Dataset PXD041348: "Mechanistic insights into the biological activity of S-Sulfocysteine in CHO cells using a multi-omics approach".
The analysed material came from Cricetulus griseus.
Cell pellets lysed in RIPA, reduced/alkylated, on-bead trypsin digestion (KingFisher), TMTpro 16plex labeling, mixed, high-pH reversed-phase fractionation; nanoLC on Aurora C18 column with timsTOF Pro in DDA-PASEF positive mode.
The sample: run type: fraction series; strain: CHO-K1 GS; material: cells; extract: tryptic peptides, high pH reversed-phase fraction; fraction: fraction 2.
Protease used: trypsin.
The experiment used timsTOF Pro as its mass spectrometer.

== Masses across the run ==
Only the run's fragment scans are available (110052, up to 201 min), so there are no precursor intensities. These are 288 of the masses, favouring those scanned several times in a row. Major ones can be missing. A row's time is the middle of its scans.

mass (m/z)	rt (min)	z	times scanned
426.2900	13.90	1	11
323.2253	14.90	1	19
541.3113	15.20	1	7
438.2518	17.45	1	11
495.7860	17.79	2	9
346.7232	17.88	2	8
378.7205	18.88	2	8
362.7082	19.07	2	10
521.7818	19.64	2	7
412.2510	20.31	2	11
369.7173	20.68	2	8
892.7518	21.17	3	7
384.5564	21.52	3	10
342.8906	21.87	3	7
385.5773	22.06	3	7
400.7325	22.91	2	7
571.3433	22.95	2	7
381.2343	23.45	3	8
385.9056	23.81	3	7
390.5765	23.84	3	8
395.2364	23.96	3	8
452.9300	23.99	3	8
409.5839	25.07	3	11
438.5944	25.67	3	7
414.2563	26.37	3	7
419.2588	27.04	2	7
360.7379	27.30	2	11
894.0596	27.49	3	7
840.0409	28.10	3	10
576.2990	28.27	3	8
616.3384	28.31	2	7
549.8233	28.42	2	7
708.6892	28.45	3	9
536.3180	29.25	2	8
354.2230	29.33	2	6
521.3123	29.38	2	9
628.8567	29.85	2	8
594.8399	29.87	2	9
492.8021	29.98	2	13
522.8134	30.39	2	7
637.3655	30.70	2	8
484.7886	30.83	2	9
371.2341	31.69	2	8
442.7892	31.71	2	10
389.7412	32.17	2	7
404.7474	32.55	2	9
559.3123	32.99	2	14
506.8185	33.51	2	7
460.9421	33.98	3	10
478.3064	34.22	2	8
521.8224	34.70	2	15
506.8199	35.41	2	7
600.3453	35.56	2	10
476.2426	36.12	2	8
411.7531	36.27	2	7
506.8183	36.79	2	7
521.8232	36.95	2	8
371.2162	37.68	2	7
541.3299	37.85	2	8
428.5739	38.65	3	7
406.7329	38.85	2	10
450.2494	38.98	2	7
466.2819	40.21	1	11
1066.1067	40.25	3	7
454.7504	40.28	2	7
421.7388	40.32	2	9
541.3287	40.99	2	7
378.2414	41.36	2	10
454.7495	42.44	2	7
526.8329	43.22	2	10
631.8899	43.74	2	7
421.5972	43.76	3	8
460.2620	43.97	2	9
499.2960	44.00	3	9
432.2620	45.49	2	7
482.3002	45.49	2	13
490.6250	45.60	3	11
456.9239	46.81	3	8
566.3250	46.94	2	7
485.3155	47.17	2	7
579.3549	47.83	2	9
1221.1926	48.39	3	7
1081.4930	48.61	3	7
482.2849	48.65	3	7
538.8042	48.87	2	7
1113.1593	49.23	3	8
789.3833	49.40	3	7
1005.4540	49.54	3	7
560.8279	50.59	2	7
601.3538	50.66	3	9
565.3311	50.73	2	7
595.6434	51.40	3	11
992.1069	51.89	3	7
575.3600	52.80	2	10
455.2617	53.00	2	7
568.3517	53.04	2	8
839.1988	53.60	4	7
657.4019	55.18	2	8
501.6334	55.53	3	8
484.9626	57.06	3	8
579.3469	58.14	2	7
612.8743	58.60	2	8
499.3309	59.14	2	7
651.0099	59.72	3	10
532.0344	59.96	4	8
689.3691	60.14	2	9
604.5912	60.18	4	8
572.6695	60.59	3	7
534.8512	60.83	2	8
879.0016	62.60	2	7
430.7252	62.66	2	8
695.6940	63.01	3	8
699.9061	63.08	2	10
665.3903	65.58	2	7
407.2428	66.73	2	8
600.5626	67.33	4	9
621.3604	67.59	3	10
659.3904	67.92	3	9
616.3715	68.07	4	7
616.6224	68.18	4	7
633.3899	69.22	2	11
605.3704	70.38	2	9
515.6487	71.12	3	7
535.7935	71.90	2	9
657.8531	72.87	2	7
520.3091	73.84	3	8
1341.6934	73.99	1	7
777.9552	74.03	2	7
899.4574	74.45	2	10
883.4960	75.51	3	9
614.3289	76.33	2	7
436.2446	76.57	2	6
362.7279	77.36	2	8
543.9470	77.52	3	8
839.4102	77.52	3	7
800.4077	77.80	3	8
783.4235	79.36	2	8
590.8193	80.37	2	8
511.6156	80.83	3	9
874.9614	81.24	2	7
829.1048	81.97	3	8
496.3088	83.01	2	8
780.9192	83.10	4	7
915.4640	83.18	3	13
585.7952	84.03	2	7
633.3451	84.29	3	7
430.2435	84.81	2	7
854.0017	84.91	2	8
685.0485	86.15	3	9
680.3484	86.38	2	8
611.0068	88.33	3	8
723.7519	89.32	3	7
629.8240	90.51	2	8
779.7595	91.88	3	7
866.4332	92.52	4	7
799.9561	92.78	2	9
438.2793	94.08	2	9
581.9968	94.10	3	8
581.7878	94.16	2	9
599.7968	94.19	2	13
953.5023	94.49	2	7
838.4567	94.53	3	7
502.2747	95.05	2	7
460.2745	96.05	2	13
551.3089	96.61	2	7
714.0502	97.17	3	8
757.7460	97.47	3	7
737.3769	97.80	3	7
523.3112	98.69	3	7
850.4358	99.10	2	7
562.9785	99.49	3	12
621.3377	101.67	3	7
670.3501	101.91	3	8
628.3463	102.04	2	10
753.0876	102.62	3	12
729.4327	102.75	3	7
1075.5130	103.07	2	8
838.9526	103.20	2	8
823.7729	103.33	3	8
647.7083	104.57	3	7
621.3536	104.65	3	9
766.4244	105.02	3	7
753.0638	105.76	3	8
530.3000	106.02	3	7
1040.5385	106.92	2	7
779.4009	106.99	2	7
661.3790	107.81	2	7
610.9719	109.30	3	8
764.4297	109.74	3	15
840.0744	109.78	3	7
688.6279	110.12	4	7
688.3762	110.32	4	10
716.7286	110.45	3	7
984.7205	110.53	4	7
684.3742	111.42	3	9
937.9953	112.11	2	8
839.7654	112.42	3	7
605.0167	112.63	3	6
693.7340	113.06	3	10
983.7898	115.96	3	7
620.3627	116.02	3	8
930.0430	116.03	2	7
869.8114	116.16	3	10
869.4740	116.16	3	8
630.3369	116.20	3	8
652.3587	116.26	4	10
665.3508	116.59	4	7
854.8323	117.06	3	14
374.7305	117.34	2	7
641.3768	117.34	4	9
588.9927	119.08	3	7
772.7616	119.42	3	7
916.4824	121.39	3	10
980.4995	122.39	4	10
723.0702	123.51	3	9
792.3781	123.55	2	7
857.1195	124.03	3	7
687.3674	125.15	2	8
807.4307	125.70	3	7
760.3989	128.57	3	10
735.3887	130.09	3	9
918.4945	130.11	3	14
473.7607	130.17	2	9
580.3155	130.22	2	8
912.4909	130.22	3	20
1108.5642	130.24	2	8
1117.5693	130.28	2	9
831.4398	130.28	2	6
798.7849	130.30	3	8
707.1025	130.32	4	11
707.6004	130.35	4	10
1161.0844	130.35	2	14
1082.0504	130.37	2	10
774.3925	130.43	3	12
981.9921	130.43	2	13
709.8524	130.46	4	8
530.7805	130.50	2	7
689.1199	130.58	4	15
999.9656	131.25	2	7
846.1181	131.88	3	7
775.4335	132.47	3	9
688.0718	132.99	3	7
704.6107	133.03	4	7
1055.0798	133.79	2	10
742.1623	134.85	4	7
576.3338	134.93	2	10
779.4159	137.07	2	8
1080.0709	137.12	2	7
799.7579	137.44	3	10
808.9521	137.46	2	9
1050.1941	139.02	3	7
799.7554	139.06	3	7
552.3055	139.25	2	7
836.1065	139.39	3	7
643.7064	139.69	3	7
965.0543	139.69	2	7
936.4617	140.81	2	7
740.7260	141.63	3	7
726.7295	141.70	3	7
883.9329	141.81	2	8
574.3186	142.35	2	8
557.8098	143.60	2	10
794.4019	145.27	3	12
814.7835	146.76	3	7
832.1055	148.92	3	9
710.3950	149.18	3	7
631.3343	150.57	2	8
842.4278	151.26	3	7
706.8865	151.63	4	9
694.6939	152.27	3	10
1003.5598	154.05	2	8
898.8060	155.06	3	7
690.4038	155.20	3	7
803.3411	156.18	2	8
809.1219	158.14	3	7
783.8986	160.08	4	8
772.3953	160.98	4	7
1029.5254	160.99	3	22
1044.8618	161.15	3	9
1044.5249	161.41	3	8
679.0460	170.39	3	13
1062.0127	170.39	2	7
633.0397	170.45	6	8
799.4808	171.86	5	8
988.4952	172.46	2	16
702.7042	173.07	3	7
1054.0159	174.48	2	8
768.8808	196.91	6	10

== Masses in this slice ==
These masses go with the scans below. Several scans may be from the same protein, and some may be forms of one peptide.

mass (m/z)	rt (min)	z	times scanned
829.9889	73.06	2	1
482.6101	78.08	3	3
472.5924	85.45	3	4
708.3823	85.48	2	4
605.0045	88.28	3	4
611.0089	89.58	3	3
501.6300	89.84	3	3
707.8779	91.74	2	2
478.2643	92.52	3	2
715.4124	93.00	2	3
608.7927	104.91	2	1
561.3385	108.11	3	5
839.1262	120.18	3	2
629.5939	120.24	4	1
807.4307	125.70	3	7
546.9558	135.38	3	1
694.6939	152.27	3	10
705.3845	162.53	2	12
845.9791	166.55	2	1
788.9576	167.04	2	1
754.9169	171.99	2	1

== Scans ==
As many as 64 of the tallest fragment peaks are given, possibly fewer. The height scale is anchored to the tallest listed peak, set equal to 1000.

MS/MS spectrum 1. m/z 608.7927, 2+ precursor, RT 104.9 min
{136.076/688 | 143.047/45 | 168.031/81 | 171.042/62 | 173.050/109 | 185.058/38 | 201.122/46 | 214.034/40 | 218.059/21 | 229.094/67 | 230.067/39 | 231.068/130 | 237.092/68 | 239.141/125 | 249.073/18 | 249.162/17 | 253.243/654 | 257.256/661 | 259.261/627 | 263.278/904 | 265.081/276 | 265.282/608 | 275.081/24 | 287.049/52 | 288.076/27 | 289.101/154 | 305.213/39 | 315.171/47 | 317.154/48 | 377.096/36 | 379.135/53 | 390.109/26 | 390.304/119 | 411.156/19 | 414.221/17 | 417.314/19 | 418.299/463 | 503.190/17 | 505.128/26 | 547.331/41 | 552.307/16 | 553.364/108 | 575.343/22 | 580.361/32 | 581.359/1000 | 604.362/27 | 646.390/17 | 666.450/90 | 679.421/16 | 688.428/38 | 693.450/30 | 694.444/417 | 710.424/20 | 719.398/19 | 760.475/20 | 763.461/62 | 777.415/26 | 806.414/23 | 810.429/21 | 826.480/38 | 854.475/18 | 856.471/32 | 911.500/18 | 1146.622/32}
Fragment ions: y2 +DD at 249.07, b1 +[+304.2071]-L at 418.30, b2 +Y at 581.36, b3 +L at 694.44, b4 +C[+57.0215] at 854.48, b5 +G at 911.50, y5-18 at 505.13, a1 at 390.30, a2 at 553.36, a3 at 666.45, a4 at 826.48, internal C[+57.0215]GG at 275.08, internal C[+57.0215]GGD at 390.11, Imm-Y at 136.08, tag ion at 305.21
Peptide: [+304.2071]-LYLC[+57.0215]GGDD 99%
From: Annexin (Anxa2, A0A8C2QG32)

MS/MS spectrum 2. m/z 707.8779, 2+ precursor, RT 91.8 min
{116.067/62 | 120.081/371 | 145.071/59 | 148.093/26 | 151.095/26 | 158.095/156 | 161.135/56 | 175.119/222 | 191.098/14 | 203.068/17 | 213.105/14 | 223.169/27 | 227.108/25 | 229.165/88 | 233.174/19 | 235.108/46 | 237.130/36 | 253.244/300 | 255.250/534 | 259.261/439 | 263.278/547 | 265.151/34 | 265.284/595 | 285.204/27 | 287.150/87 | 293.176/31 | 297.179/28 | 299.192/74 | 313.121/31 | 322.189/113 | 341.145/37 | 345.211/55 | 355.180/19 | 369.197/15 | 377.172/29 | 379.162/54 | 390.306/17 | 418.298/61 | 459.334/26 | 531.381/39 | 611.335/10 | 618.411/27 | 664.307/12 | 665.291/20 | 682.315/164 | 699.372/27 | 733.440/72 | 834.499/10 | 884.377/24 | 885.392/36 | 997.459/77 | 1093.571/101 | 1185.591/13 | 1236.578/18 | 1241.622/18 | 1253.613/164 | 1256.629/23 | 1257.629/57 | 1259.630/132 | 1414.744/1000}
Fragment ions: y1 +R at 175.12, y2 +F at 322.19, y6 at 682.32, y8 +SD at 884.38, y9 +I at 997.46, b1 +[+304.2071]-I at 418.30, b2 +I at 531.38, b3 +S at 618.41, b4 +D at 733.44, b5 +T at 834.50, b8 +SGD at 1093.57, y1-17 at 158.10, y6-18 at 664.31, y6-17 at 665.29, a1 at 390.31, precursor-17^2 at 699.37, precursor at 1414.74, Imm-F at 120.08
Peptide: [+304.2071]-IISDTSGDFR 99%
From: Annexin (Anxa2, A0A8C2QG32)

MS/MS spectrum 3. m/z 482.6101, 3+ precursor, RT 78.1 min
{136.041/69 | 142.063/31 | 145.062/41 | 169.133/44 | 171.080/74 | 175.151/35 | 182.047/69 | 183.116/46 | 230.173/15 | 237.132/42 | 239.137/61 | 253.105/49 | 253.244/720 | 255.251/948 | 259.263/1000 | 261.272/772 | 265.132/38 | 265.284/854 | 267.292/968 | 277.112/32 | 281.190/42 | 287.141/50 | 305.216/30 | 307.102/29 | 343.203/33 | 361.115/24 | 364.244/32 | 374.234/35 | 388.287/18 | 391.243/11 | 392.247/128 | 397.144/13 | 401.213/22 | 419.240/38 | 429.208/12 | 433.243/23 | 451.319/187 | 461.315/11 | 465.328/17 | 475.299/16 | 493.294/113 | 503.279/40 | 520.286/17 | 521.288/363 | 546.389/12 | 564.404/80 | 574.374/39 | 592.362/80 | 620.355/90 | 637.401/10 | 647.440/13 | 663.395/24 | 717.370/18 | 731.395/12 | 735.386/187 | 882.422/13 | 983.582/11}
Fragment ions: y1 +K[+304.2071] at 451.32, y2 +L at 564.40, b1 +[+304.2071]-S at 392.25, b2 +E at 521.29, b3 +V at 620.36, b4 +D at 735.39, b5 +M[+15.9949] at 882.42, y3-64 at 647.44, b2-18 at 503.28, b4-18 at 717.37, a2 at 493.29, a3 at 592.36, tag ion at 305.22
Peptide: [+304.2071]-SEVDM[+15.9949]LK[+304.2071] 99%
From: Annexin (Anxa2, A0A8C2QG32)

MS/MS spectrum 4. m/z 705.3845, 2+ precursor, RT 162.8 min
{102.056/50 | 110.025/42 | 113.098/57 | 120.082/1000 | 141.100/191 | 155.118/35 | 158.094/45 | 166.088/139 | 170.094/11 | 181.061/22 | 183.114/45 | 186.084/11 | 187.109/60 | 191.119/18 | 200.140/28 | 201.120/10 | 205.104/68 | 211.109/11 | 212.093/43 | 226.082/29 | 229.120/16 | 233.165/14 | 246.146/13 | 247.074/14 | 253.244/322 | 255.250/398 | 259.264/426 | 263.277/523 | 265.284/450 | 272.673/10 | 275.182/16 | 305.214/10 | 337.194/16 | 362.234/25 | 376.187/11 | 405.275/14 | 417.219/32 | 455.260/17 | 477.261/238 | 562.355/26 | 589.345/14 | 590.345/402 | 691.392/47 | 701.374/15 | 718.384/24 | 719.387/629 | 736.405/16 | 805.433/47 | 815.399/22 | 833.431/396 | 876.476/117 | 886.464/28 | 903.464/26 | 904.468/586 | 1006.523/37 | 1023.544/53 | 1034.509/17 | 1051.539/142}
Fragment ions: y2 +NL at 246.15, b1 +[+304.2071]-G at 362.23, b2 +D at 477.26, b3 +L at 590.35, b4 +E at 719.39, b5 +N at 833.43, b6 +A at 904.47, b7 +F at 1051.54, y2-17 at 229.12, b4-18 at 701.37, b6-18 at 886.46, b7-17 at 1034.51, a3 at 562.36, a4 at 691.39, a5 at 805.43, a6 at 876.48, a7 at 1023.54, Imm-E at 102.06, Imm-F at 120.08, tag ion at 305.21
Peptide: [+304.2071]-GDLENAFLNL 99%
From: Annexin (Anxa2, A0A8C2QG32)

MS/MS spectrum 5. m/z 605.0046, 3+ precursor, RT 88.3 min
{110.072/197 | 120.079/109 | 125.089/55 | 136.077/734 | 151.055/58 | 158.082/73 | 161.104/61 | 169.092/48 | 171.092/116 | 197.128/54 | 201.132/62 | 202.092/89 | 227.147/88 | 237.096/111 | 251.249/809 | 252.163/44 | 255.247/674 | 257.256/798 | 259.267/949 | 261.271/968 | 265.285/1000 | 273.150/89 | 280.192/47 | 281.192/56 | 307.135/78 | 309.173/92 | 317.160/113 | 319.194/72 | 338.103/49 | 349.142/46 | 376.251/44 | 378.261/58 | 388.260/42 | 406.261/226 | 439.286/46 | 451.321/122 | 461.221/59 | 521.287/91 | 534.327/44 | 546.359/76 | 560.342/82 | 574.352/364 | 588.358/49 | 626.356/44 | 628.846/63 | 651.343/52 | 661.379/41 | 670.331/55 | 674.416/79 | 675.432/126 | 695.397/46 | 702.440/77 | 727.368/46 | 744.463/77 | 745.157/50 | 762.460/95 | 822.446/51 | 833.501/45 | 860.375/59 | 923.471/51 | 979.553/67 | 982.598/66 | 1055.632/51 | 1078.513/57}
Fragment ions: y1 +K[+304.2071] at 451.32, y3 +E[-18.0106]L at 675.43, y4 +S at 762.46, y5 +A at 833.50, b1 +[+304.2071]-T at 406.26, b3 +PA at 574.35, y4-18 at 744.46, a1 at 378.26, a3 at 546.36, Imm-Y at 136.08
Peptide: [+304.2071]-TPAQYDASE[-18.0106]LK[+304.2071] 45%; else [+304.2071]-TPAQYDAS[-18.0106]ELK[+304.2071] 25%
Same sequence; the site is what is uncertain.
From: Annexin (Anxa2, A0A8C2QG32), if the peptide is right

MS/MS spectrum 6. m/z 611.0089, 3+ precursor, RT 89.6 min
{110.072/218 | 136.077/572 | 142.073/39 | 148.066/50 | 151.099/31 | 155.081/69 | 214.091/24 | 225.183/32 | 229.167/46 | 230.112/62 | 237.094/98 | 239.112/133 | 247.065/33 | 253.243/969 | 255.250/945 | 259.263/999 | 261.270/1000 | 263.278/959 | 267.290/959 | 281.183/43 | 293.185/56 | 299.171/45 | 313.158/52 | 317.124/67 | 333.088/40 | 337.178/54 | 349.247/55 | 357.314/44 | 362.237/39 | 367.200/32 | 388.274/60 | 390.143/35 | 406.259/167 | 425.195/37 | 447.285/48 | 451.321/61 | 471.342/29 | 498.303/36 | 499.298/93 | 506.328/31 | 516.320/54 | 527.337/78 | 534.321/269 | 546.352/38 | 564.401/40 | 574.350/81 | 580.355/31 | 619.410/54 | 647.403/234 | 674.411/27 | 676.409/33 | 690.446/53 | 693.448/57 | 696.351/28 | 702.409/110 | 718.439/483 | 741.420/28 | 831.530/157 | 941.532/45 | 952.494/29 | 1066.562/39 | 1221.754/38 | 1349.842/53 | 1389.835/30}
Fragment ions: y1 +K[+304.2071] at 451.32, y2 +L at 564.40, y3 +E at 693.45, b1 +[+304.2071]-T at 406.26, b3 +PA at 574.35, b4 +Q at 702.41, y3-17 at 676.41, a3 at 546.35, a4 at 674.41, Imm-Y at 136.08
Peptide: [+304.2071]-TPAQYDASELK[+304.2071] 90%
From: Annexin (Anxa2, A0A8C2QG32)

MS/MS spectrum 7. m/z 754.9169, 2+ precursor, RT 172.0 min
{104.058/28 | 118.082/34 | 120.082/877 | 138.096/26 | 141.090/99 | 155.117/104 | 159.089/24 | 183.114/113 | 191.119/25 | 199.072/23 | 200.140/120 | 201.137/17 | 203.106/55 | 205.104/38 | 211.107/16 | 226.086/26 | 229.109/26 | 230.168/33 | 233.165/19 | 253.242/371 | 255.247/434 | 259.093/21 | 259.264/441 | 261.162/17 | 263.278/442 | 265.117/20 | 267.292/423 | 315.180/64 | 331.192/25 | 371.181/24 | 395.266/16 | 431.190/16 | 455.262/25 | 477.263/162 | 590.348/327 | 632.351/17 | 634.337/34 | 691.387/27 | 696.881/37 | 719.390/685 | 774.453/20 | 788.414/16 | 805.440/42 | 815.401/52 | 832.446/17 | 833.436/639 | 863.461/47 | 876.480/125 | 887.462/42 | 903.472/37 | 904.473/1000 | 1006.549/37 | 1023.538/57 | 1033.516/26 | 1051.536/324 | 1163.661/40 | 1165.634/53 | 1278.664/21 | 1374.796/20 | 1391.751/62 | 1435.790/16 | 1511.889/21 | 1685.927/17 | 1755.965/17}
Compared with scan 4, this peptide measures about 99.06 Da heavier. The peaks in common include scan 4's b2, b3, b4, b5, b6 and b7.
Fragment ions: b2 +[+304.2071]-GD at 477.26, b3 +L at 590.35, b4 +E at 719.39, b5 +N at 833.44, b6 +A at 904.47, b7 +F at 1051.54, b9 +LN at 1278.66, b10 +L at 1391.75, a5 at 805.44, a6 at 876.48, a7 at 1023.54, internal FL-28 at 233.17, internal FL at 261.16, Imm-F at 120.08
Peptide: [+304.2071]-GDLENAFLNLV 99%
From: Annexin (Anxa2, A0A8C2QG32)

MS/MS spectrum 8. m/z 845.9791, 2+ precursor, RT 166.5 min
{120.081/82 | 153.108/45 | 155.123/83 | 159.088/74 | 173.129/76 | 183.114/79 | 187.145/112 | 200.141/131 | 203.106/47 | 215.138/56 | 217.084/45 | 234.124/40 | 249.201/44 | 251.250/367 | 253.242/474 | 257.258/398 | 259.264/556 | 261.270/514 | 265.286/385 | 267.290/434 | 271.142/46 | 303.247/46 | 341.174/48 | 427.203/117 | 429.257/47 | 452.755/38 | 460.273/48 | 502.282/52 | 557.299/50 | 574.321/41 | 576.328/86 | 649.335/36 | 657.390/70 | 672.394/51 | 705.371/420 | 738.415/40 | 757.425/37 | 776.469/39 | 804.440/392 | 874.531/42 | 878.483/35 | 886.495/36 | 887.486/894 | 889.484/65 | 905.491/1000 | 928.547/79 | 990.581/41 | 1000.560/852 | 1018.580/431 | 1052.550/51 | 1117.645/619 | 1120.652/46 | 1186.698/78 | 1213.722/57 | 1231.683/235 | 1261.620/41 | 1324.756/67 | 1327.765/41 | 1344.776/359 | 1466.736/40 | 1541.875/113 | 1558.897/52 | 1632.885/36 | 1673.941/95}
Fragment ions: y4 at 460.27, y5 +N at 574.32, b3 +[+304.2071]-GVD at 576.33, b4 +E at 705.37, b5 +V at 804.44, b6 +T at 905.49, b7 +I at 1018.58, b8 +V at 1117.65, b9 +N at 1231.68, b10 +I at 1344.78, b12 +LT at 1558.90, y2-17 at 217.08, y5-17 at 557.30, b6-18 at 887.49, b7-18 at 1000.56, b10-17 at 1327.77, b12-17 at 1541.88, a7 at 990.58, internal TI-28 at 187.15, internal TI at 215.14
Peptide: [+304.2071]-GVDEVTIVNILTN 99%
From: Annexin (Anxa2, A0A8C2QG32)

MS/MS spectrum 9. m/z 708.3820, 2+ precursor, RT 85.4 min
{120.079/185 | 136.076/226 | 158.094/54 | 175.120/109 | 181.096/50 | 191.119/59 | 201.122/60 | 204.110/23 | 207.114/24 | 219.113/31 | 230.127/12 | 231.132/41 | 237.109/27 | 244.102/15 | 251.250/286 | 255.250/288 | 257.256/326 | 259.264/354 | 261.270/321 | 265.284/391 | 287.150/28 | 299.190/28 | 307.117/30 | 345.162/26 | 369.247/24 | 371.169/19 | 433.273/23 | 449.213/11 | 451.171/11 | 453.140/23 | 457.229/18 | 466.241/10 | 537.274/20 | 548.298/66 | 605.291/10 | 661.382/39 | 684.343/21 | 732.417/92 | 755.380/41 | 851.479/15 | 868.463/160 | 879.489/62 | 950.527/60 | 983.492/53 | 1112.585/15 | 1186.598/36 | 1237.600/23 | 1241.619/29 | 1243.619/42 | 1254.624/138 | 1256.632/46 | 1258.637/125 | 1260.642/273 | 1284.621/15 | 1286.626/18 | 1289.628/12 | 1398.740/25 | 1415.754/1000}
Fragment ions: y1 +R at 175.12, y3 +YQ at 466.24, y4 +A at 537.27, y5 +F at 684.34, y6 +A at 755.38, y7 +I at 868.46, y8 +D at 983.49, b1 +[+304.2071]-Q at 433.27, b2 +D at 548.30, b3 +I at 661.38, b4 +A at 732.42, b5 +F at 879.49, b6 +A at 950.53, y1-17 at 158.09, y3-17 at 449.21, precursor at 1415.75, Imm-F at 120.08, Imm-Y at 136.08
Peptide: [+304.2071]-QDIAFAYQR 99%
From: Annexin (Anxa2, A0A8C2QG32)

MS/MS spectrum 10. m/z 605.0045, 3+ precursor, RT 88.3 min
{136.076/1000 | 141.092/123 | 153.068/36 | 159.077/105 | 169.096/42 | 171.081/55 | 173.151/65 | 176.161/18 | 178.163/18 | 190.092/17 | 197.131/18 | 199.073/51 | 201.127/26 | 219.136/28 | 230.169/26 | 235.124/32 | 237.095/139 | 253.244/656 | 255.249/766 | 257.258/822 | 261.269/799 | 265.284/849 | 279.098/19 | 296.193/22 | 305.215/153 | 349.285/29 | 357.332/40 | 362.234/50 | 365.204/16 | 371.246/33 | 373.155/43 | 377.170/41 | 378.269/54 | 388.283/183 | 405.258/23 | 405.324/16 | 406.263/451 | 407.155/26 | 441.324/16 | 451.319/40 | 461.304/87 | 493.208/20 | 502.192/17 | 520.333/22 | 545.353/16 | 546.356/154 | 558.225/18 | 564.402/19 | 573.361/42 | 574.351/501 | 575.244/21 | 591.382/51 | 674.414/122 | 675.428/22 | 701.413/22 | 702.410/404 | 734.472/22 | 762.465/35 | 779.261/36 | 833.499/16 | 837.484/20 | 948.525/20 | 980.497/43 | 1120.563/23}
Against scan 6, this peptide measures about 18.01 Da lighter. Recurring here: that scan's b1, b3, b4, y1 and y2.
Fragment ions: y1 +K[+304.2071] at 451.32, y2 +L at 564.40, y4 +S[-18.0106]E at 762.47, y5 +A at 833.50, y6 +D at 948.53, b1 +[+304.2071]-T at 406.26, b3 +PA at 574.35, b4 +Q at 702.41, b6 +YD at 980.50, b8 +AS[-18.0106] at 1120.56, y3-18 at 675.43, a1 at 378.27, a3 at 546.36, a4 at 674.41, internal QYD at 407.16, internal PAQYD at 575.24, Imm-Y at 136.08, tag ion at 305.22
Peptide: [+304.2071]-TPAQYDAS[-18.0106]ELK[+304.2071] 55%; else [+304.2071]-TPAQYDASE[-18.0106]LK[+304.2071] 35%
Same sequence; the site is what is uncertain.
From: Annexin (Anxa2, A0A8C2QG32)

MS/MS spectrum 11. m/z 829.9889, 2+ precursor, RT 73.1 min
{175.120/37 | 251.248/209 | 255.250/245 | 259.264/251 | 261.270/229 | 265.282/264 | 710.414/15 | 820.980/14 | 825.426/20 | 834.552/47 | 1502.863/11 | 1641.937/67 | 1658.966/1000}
Fragment ions: y1 +R at 175.12, y5 at 834.55, b3 +[+304.2071]-ELY at 710.41, b4 +D at 825.43, precursor-18^2 at 820.98, precursor at 1658.97
Peptide: [+304.2071]-ELYDAGVK[+304.2071]R 90%
From: Annexin (Anxa2, A0A8C2QG32)

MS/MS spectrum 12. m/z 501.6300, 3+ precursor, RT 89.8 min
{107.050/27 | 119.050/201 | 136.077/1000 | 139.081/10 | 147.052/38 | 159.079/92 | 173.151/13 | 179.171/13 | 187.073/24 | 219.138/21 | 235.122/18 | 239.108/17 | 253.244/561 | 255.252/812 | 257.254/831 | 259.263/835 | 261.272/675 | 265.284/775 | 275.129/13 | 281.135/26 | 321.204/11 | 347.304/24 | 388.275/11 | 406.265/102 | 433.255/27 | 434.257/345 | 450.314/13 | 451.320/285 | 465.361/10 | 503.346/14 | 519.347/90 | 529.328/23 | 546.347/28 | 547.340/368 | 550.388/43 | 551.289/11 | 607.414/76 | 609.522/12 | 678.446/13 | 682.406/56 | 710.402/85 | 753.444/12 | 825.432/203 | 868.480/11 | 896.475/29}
Relative to scan 11, the neutral mass is about 156.10 Da lighter. Shared peaks include scan 11's b3 and b4. Moved by the same mass: scan 11's y5 to 678.45 (y4 here).
Fragment ions: y1 +K[+304.2071] at 451.32, y2 +V at 550.39, y3 +G at 607.41, y4 +A at 678.45, b1 +[+304.2071]-E at 434.26, b2 +L at 547.34, b3 +Y at 710.40, b4 +D at 825.43, b5 +A at 896.48, b2-18 at 529.33, a1 at 406.27, a2 at 519.35, a3 at 682.41, Imm-Y at 136.08
Peptide: [+304.2071]-ELYDAGVK[+304.2071] 99%
From: Annexin (Anxa2, A0A8C2QG32)

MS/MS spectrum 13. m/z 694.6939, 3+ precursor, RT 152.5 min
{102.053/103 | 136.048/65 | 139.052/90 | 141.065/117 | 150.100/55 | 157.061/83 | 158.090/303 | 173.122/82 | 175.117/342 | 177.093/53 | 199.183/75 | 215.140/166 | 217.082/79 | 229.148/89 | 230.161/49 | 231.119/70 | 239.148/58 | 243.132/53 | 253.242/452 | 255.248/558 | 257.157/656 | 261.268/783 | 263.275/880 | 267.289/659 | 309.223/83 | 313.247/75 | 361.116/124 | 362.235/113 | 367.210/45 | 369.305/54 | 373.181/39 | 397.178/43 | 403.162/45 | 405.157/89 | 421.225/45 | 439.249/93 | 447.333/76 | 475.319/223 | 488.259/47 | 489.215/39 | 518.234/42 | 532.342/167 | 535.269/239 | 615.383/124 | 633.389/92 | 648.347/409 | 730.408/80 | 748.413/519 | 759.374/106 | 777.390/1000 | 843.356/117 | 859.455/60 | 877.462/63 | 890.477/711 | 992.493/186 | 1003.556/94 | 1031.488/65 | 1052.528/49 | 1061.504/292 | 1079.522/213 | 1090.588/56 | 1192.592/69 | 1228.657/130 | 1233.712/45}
Fragment ions: y1 +R at 175.12, y4 +IC[+57.0215]S at 535.27, y5 +I at 648.35, y6 +E at 777.39, y7 +I at 890.48, y8 +L at 1003.56, y9 +S at 1090.59, b1 +[+304.2071]-G at 362.24, b2 +L at 475.32, b3 +G at 532.34, b4 +T at 633.39, b5 +D at 748.41, b6 +E at 877.46, b7 +D at 992.49, b8 +S at 1079.52, b9 +L at 1192.59, y1-17 at 158.09, y3-17 at 405.16, y4-17 at 518.23, y6-18 at 759.37, b4-18 at 615.38, b5-18 at 730.41, b6-18 at 859.46, b8-18 at 1061.50, internal IE-28 at 215.14, internal TD at 217.08, internal IE at 243.13
Peptide: [+304.2071]-GLGTDEDSLIEIIC[+57.0215]SR 99%
From: Annexin (Anxa2, A0A8C2QG32)

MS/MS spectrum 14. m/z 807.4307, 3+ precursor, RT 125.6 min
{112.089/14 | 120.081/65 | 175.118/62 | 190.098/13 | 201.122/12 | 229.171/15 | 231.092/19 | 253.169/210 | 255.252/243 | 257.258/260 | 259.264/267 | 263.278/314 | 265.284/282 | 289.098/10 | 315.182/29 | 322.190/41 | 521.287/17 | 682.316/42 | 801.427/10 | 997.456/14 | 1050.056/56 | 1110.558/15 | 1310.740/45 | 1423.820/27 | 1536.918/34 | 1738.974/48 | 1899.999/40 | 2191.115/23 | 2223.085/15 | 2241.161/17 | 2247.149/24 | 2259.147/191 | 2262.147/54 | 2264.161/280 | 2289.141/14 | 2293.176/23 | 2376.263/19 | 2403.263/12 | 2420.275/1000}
Compared with scan 2, the neutral mass is about 1005.53 Da heavier. The peaks in common include scan 2's y1, y2, y6 and y9. Moved by the same mass: that scan's b1 to 1423.82 (b7 here), b2 to 1536.92 (b8 here), b4 to 1738.97 (b10 here).
Fragment ions: y1 +R at 175.12, y2 +F at 322.19, y6 at 682.32, y9 +ISD at 997.46, y10 +I at 1110.56, y14 at 1900.00, b2 +[+304.2071]-TD at 521.29, b6 at 1310.74, b7 +I at 1423.82, b8 +I at 1536.92, b10 +SD at 1738.97, b14^2 at 1050.06, precursor-18^3 at 801.43, precursor at 2420.28, Imm-F at 120.08
Peptide: [+304.2071]-TDLEK[+304.2071]DIISDTSGDFR 90%
From: Annexin (Anxa2, A0A8C2QG32)

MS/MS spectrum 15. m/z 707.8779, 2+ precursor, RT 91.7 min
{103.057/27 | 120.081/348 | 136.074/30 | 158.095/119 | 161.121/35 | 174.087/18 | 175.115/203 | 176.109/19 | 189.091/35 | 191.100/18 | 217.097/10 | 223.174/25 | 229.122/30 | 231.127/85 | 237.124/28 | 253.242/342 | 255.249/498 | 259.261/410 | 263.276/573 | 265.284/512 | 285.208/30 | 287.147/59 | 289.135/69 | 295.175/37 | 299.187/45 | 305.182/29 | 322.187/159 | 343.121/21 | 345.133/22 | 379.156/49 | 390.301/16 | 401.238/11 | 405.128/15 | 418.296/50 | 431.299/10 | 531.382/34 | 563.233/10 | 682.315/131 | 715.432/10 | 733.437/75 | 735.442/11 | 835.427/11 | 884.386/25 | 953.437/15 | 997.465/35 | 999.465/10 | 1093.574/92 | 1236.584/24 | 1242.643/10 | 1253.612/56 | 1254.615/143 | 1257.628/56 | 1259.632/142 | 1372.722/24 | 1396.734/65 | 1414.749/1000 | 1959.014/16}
The same precursor as scan 2 and at about the same time. The peaks in common include that scan's b1, b2, b4, b8, y2, y6, y8 and y9.
Fragment ions: y2 +FR at 322.19, y6 at 682.32, y8 +SD at 884.39, y9 +I at 997.47, b1 +[+304.2071]-I at 418.30, b2 +I at 531.38, b4 +SD at 733.44, b8 at 1093.57, y1-17 at 158.10, b4-18 at 715.43, a1 at 390.30, precursor at 1414.75, Imm-F at 120.08
Peptide: [+304.2071]-IISDTSGDFR 55%
From: Annexin (Anxa2, A0A8C2QG32), if the peptide is right

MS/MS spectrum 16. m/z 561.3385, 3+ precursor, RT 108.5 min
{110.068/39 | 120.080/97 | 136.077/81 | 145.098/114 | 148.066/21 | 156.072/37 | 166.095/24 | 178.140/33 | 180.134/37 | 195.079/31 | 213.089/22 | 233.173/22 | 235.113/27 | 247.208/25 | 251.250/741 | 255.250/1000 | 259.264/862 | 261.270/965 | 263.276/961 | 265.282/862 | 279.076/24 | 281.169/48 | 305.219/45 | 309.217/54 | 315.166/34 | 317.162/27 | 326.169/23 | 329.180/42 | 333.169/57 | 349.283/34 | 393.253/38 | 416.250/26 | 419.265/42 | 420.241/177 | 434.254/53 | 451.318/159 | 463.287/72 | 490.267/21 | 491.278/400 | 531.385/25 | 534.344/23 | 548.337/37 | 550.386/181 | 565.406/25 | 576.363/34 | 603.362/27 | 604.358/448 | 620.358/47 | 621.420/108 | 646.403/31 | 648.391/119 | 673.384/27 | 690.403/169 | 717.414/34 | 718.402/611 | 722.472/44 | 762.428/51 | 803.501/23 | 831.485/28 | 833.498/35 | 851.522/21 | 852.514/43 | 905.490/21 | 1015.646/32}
Fragment ions: y1 +K[+304.2071] at 451.32, y2 +V at 550.39, y3 +A at 621.42, y4 +T at 722.47, y5 +E at 851.52, b1 +[+304.2071]-D at 420.24, b2 +A at 491.28, b3 +L at 604.36, b4 +N at 718.40, b5 +I at 831.49, y5-18 at 833.50, a2 at 463.29, a3 at 576.36, a4 at 690.40
Peptide: [+304.2071]-DALNIETAVK[+304.2071] 99%
From: Annexin (Anxa2, A0A8C2QG32)

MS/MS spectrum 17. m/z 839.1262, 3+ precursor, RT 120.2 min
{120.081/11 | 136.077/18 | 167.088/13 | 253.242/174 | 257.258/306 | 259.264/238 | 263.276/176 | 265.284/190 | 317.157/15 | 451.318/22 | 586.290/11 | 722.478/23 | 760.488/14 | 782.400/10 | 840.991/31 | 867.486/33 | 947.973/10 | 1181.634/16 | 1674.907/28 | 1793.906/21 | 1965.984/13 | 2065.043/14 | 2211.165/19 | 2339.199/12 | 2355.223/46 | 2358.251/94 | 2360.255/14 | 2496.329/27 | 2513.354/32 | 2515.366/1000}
Fragment ions: y1 +K[+304.2071] at 451.32, y4 +TAV at 722.48, y13^2 at 867.49, b4 at 782.40, b13 at 1793.91, b14^2 +T at 947.97, b15 +A at 1965.98, b16 +V at 2065.04, precursor at 2515.37, Imm-F at 120.08
Peptide: [+304.2071]-TNFDAERDALNIETAVK[+304.2071] 85%
From: Annexin (Anxa2, A0A8C2QG32)

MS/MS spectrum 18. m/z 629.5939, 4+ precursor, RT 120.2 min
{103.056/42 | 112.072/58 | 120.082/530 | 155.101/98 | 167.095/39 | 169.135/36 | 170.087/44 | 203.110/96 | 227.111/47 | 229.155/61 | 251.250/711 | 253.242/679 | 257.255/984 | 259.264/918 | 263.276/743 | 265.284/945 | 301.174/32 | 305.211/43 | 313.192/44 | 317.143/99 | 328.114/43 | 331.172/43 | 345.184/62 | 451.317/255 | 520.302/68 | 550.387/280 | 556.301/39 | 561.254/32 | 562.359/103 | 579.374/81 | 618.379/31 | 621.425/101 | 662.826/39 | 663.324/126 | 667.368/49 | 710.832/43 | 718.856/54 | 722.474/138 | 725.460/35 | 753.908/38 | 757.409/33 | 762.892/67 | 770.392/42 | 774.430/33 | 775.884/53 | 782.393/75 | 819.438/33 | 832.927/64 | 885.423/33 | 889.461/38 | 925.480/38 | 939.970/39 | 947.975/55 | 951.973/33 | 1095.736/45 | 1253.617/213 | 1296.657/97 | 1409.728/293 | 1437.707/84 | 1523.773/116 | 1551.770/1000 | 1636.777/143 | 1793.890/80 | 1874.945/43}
The same neutral mass as scan 17, in a different charge state and at about the same time. The peaks in common include scan 17's b4, b13, b14^2, y1 and y4.
Fragment ions: y1 +K[+304.2071] at 451.32, y2 +V at 550.39, y3 +A at 621.43, y4 +T at 722.47, b2 +[+304.2071]-TN at 520.30, b3 +F at 667.37, b4 +D at 782.39, b8 at 1253.62, b9^2 +A at 662.83, b10 +L at 1437.71, b11 +N at 1551.77, b12^2 +I at 832.93, b13 +E at 1793.89, b14^2 +T at 947.98, a10 at 1409.73, a11 at 1523.77, Imm-F at 120.08, tag ion at 305.21
Peptide: [+304.2071]-TNFDAERDALNIETAVK[+304.2071] 99%
From: Annexin (Anxa2, A0A8C2QG32)

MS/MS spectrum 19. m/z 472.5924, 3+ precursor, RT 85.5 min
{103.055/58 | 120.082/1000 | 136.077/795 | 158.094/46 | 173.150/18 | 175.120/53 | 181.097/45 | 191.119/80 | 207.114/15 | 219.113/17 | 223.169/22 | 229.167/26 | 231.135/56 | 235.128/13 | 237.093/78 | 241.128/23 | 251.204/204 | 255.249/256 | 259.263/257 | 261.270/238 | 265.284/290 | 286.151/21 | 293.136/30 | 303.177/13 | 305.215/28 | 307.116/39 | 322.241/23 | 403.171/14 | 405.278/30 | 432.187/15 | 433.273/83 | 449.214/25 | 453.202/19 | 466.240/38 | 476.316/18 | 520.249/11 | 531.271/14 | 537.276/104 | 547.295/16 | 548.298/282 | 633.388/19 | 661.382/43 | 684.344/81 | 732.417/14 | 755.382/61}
Same neutral mass as scan 9, in a different charge state and at about the same time. Recurring here: scan 9's b2, b3, b4, y1, y3, y4, y5 and y6.
Fragment ions: y1 +R at 175.12, y2 +Q at 303.18, y3 +Y at 466.24, y4 +A at 537.28, y5 +F at 684.34, y6 +A at 755.38, b1 +[+304.2071]-Q at 433.27, b2 +D at 548.30, b3 +I at 661.38, b4 +A at 732.42, y1-17 at 158.09, y2-17 at 286.15, y3-17 at 449.21, y4-17 at 520.25, b2-17 at 531.27, a1 at 405.28, a3 at 633.39, internal AF-28 at 191.12, internal AF at 219.11, Imm-F at 120.08, Imm-Y at 136.08, tag ion at 305.22
Peptide: [+304.2071]-QDIAFAYQR 99%
From: Annexin (Anxa2, A0A8C2QG32)

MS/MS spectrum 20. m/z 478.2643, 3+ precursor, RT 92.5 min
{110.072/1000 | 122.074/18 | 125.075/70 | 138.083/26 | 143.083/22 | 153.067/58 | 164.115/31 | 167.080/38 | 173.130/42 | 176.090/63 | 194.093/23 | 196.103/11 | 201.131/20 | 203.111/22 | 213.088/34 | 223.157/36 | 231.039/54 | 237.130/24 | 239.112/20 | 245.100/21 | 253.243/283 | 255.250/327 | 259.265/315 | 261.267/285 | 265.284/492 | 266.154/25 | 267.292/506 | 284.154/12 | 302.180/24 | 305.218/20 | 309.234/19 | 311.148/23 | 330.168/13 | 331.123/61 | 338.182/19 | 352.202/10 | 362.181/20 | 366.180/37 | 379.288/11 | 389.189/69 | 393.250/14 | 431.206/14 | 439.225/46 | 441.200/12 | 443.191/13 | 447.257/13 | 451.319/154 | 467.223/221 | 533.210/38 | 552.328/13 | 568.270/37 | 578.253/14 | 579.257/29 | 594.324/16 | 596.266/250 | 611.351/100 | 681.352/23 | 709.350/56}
Fragment ions: y1 +K[+304.2071] at 451.32, y2 +C[+57.0215] at 611.35, b3 +[+42.0106]-STV at 330.17, b4 +H at 467.22, b5 +E at 596.27, b6 +I at 709.35, y2-17 at 594.32, b2-18 at 213.09, b5-18 at 578.25, a5 at 568.27, a6 at 681.35, internal TVH at 338.18, Imm-H at 110.07
Peptide: [+42.0106]-STVHEILC[+57.0215]K[+304.2071] 99%
From: Annexin (Anxa2, A0A8C2QG32)

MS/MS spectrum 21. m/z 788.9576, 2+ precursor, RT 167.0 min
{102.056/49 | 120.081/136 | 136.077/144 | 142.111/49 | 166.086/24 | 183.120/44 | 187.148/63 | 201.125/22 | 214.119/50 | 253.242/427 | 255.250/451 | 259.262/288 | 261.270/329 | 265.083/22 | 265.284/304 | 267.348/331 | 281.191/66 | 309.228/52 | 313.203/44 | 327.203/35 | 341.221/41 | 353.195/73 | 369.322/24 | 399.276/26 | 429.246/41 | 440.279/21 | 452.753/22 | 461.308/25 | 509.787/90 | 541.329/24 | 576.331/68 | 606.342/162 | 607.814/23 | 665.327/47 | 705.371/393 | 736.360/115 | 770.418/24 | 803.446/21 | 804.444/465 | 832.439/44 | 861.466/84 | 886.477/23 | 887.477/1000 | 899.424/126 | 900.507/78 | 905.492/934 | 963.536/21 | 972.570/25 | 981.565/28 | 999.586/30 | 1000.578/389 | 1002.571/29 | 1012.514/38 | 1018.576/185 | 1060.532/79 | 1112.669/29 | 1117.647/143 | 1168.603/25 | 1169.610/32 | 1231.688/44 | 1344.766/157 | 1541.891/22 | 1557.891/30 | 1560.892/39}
Relative to scan 8, this peptide measures about 114.04 Da lighter. Recurring here: that scan's b3, b4, b5, b6, b7, b8, b9 and b10.
Fragment ions: b2 +[+304.2071]-GV at 461.31, b3 +D at 576.33, b4 +E at 705.37, b5 +V at 804.44, b6 +T at 905.49, b7 +I at 1018.58, b8 +V at 1117.65, b9 +N at 1231.69, b10 +I at 1344.77, y1-18 at 102.06, y5-18 at 541.33, b6-18 at 887.48, b7-18 at 1000.58, internal VT at 201.13, internal VN at 214.12, internal IVN at 327.20, internal NIL at 341.22
Peptide: [+304.2071]-GVDEVTIVNILT 99%
From: Annexin (Anxa2, A0A8C2QG32)

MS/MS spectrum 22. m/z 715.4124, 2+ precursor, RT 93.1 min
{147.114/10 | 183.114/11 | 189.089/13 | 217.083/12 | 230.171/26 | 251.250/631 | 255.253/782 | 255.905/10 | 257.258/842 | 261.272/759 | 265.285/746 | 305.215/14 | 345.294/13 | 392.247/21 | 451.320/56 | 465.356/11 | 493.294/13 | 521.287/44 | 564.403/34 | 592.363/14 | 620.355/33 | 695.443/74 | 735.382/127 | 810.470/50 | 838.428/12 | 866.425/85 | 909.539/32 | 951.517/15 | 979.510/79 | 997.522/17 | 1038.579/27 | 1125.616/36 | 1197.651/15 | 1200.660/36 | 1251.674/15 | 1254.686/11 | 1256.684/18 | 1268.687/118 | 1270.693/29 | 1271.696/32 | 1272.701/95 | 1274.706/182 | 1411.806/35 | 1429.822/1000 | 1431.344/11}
Relative to scan 3, the neutral mass is about 16.00 Da lighter. Recurring here: that scan's b1, b2, b3, b4, y1 and y2. Moved by the same mass: that scan's b5 to 866.43.
Fragment ions: y1 +K[+304.2071] at 451.32, y2 +L at 564.40, y3 +M at 695.44, y4 +D at 810.47, y5 +V at 909.54, y6 +E at 1038.58, b1 +[+304.2071]-S at 392.25, b2 +E at 521.29, b3 +V at 620.36, b4 +D at 735.38, b5 +M at 866.43, b6 +L at 979.51, a2 at 493.29, a3 at 592.36, a5 at 838.43, a6 at 951.52, precursor at 1429.82, tag ion at 305.22
Peptide: [+304.2071]-SEVDMLK[+304.2071] 90%
From: Annexin (Anxa2, A0A8C2QG32)

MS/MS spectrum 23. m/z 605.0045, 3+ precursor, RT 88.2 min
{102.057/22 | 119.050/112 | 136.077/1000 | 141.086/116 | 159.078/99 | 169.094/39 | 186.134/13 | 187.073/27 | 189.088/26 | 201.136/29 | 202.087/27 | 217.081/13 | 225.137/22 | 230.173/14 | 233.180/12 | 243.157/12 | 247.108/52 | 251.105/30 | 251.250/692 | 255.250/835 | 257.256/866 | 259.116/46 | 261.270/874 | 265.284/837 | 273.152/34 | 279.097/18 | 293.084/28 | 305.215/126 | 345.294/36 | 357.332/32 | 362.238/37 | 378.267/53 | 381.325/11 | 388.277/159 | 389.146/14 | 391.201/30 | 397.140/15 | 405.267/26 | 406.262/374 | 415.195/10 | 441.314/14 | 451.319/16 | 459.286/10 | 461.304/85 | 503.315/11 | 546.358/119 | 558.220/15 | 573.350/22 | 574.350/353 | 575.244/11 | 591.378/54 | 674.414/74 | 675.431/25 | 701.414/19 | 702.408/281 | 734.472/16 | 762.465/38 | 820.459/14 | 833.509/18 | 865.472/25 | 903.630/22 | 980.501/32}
Fragment ions: y1 +K[+304.2071] at 451.32, y3 +E[-18.0106]L at 675.43, y4 +S at 762.47, y5 +A at 833.51, b1 +[+304.2071]-T at 406.26, b2 +P at 503.32, b3 +A at 574.35, b4 +Q at 702.41, b5 +Y at 865.47, b6 +D at 980.50, a1 at 378.27, a3 at 546.36, a4 at 674.41, internal PAQYD at 575.24, Imm-Y at 136.08, tag ion at 305.22
Peptide: [+304.2071]-TPAQYDASE[-18.0106]LK[+304.2071] 45%; else [+304.2071]-TPAQYDAS[-18.0106]ELK[+304.2071] 40%
Same sequence; the site is what is uncertain.
From: Annexin (Anxa2, A0A8C2QG32)

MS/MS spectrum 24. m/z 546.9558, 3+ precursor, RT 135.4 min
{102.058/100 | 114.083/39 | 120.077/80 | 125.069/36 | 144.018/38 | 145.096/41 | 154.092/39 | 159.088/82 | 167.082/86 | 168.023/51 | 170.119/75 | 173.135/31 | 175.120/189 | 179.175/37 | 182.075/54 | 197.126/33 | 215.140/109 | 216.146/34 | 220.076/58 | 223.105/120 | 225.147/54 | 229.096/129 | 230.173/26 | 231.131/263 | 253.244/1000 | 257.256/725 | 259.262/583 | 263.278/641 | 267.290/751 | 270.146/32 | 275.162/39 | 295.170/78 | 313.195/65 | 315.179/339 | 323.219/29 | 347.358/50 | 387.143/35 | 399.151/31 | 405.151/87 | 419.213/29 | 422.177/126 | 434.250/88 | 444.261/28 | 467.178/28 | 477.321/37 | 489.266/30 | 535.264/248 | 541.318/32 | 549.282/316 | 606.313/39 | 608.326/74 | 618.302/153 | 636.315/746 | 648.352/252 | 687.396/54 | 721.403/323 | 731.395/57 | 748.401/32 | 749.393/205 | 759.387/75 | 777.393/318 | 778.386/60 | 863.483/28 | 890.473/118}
Against scan 13, this peptide measures about 443.21 Da lighter. The peaks in common include that scan's y1, y4, y5, y6 and y7. Moved by the same mass: that scan's b6 to 434.25 (b1 here), b7 to 549.28 (b2 here), b8 to 636.32 (b3 here), b9 to 749.39 (b4 here).
Fragment ions: y1 +R at 175.12, y3 +C[+57.0215]S at 422.18, y4 +I at 535.26, y5 +I at 648.35, y6 +E at 777.39, y7 +I at 890.47, b1 +[+304.2071]-E at 434.25, b2 +D at 549.28, b3 +S at 636.32, b4 +L at 749.39, y3-17 at 405.15, y6-18 at 759.39, b3-18 at 618.30, b4-18 at 731.40, a3 at 608.33, a4 at 721.40
Peptide: [+304.2071]-EDSLIEIIC[+57.0215]SR 90%
From: Annexin (Anxa2, A0A8C2QG32)

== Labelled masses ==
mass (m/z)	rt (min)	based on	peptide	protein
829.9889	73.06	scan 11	[+304.2071]-ELYDAGVK[+304.2071]R	Anxa2
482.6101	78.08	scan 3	[+304.2071]-SEVDM[+15.9949]LK[+304.2071]	Anxa2
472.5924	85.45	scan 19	[+304.2071]-QDIAFAYQR	Anxa2
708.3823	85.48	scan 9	[+304.2071]-QDIAFAYQR	Anxa2
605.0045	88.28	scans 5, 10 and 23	[+304.2071]-TPAQYDAS[-18.0106]ELK[+304.2071] (site uncertain)	Anxa2
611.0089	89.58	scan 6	[+304.2071]-TPAQYDASELK[+304.2071]	Anxa2
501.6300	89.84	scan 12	[+304.2071]-ELYDAGVK[+304.2071]	Anxa2
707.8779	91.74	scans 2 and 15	[+304.2071]-IISDTSGDFR	Anxa2
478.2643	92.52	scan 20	[+42.0106]-STVHEILC[+57.0215]K[+304.2071]	Anxa2
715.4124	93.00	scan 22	[+304.2071]-SEVDMLK[+304.2071]	Anxa2
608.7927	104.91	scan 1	[+304.2071]-LYLC[+57.0215]GGDD	Anxa2
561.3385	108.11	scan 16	[+304.2071]-DALNIETAVK[+304.2071]	Anxa2
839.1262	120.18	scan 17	[+304.2071]-TNFDAERDALNIETAVK[+304.2071]	Anxa2
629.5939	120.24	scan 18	[+304.2071]-TNFDAERDALNIETAVK[+304.2071]	Anxa2
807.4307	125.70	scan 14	[+304.2071]-TDLEK[+304.2071]DIISDTSGDFR	Anxa2
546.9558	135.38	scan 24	[+304.2071]-EDSLIEIIC[+57.0215]SR	Anxa2
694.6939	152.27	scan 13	[+304.2071]-GLGTDEDSLIEIIC[+57.0215]SR	Anxa2
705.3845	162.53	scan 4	[+304.2071]-GDLENAFLNL	Anxa2
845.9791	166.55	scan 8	[+304.2071]-GVDEVTIVNILTN	Anxa2
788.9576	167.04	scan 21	[+304.2071]-GVDEVTIVNILT	Anxa2
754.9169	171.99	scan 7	[+304.2071]-GDLENAFLNLV	Anxa2

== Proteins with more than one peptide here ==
- Scans 1, 2, 3, 4, 6, 7, 8, 9, 10, 11, 12, 13, 14, 16, 17, 18, 19, 20, 21, 22, 23 and 24: 17 peptides of Annexin (Anxa2, A0A8C2QG32). These scans cover residues 2-10, 31-47, 50-62, 69-77, 105-115, 120-135, 153-168, 197-205, 250-260, 296-302 and 332-339 of its 339 residues. Scans 5 and 15 may belong here too.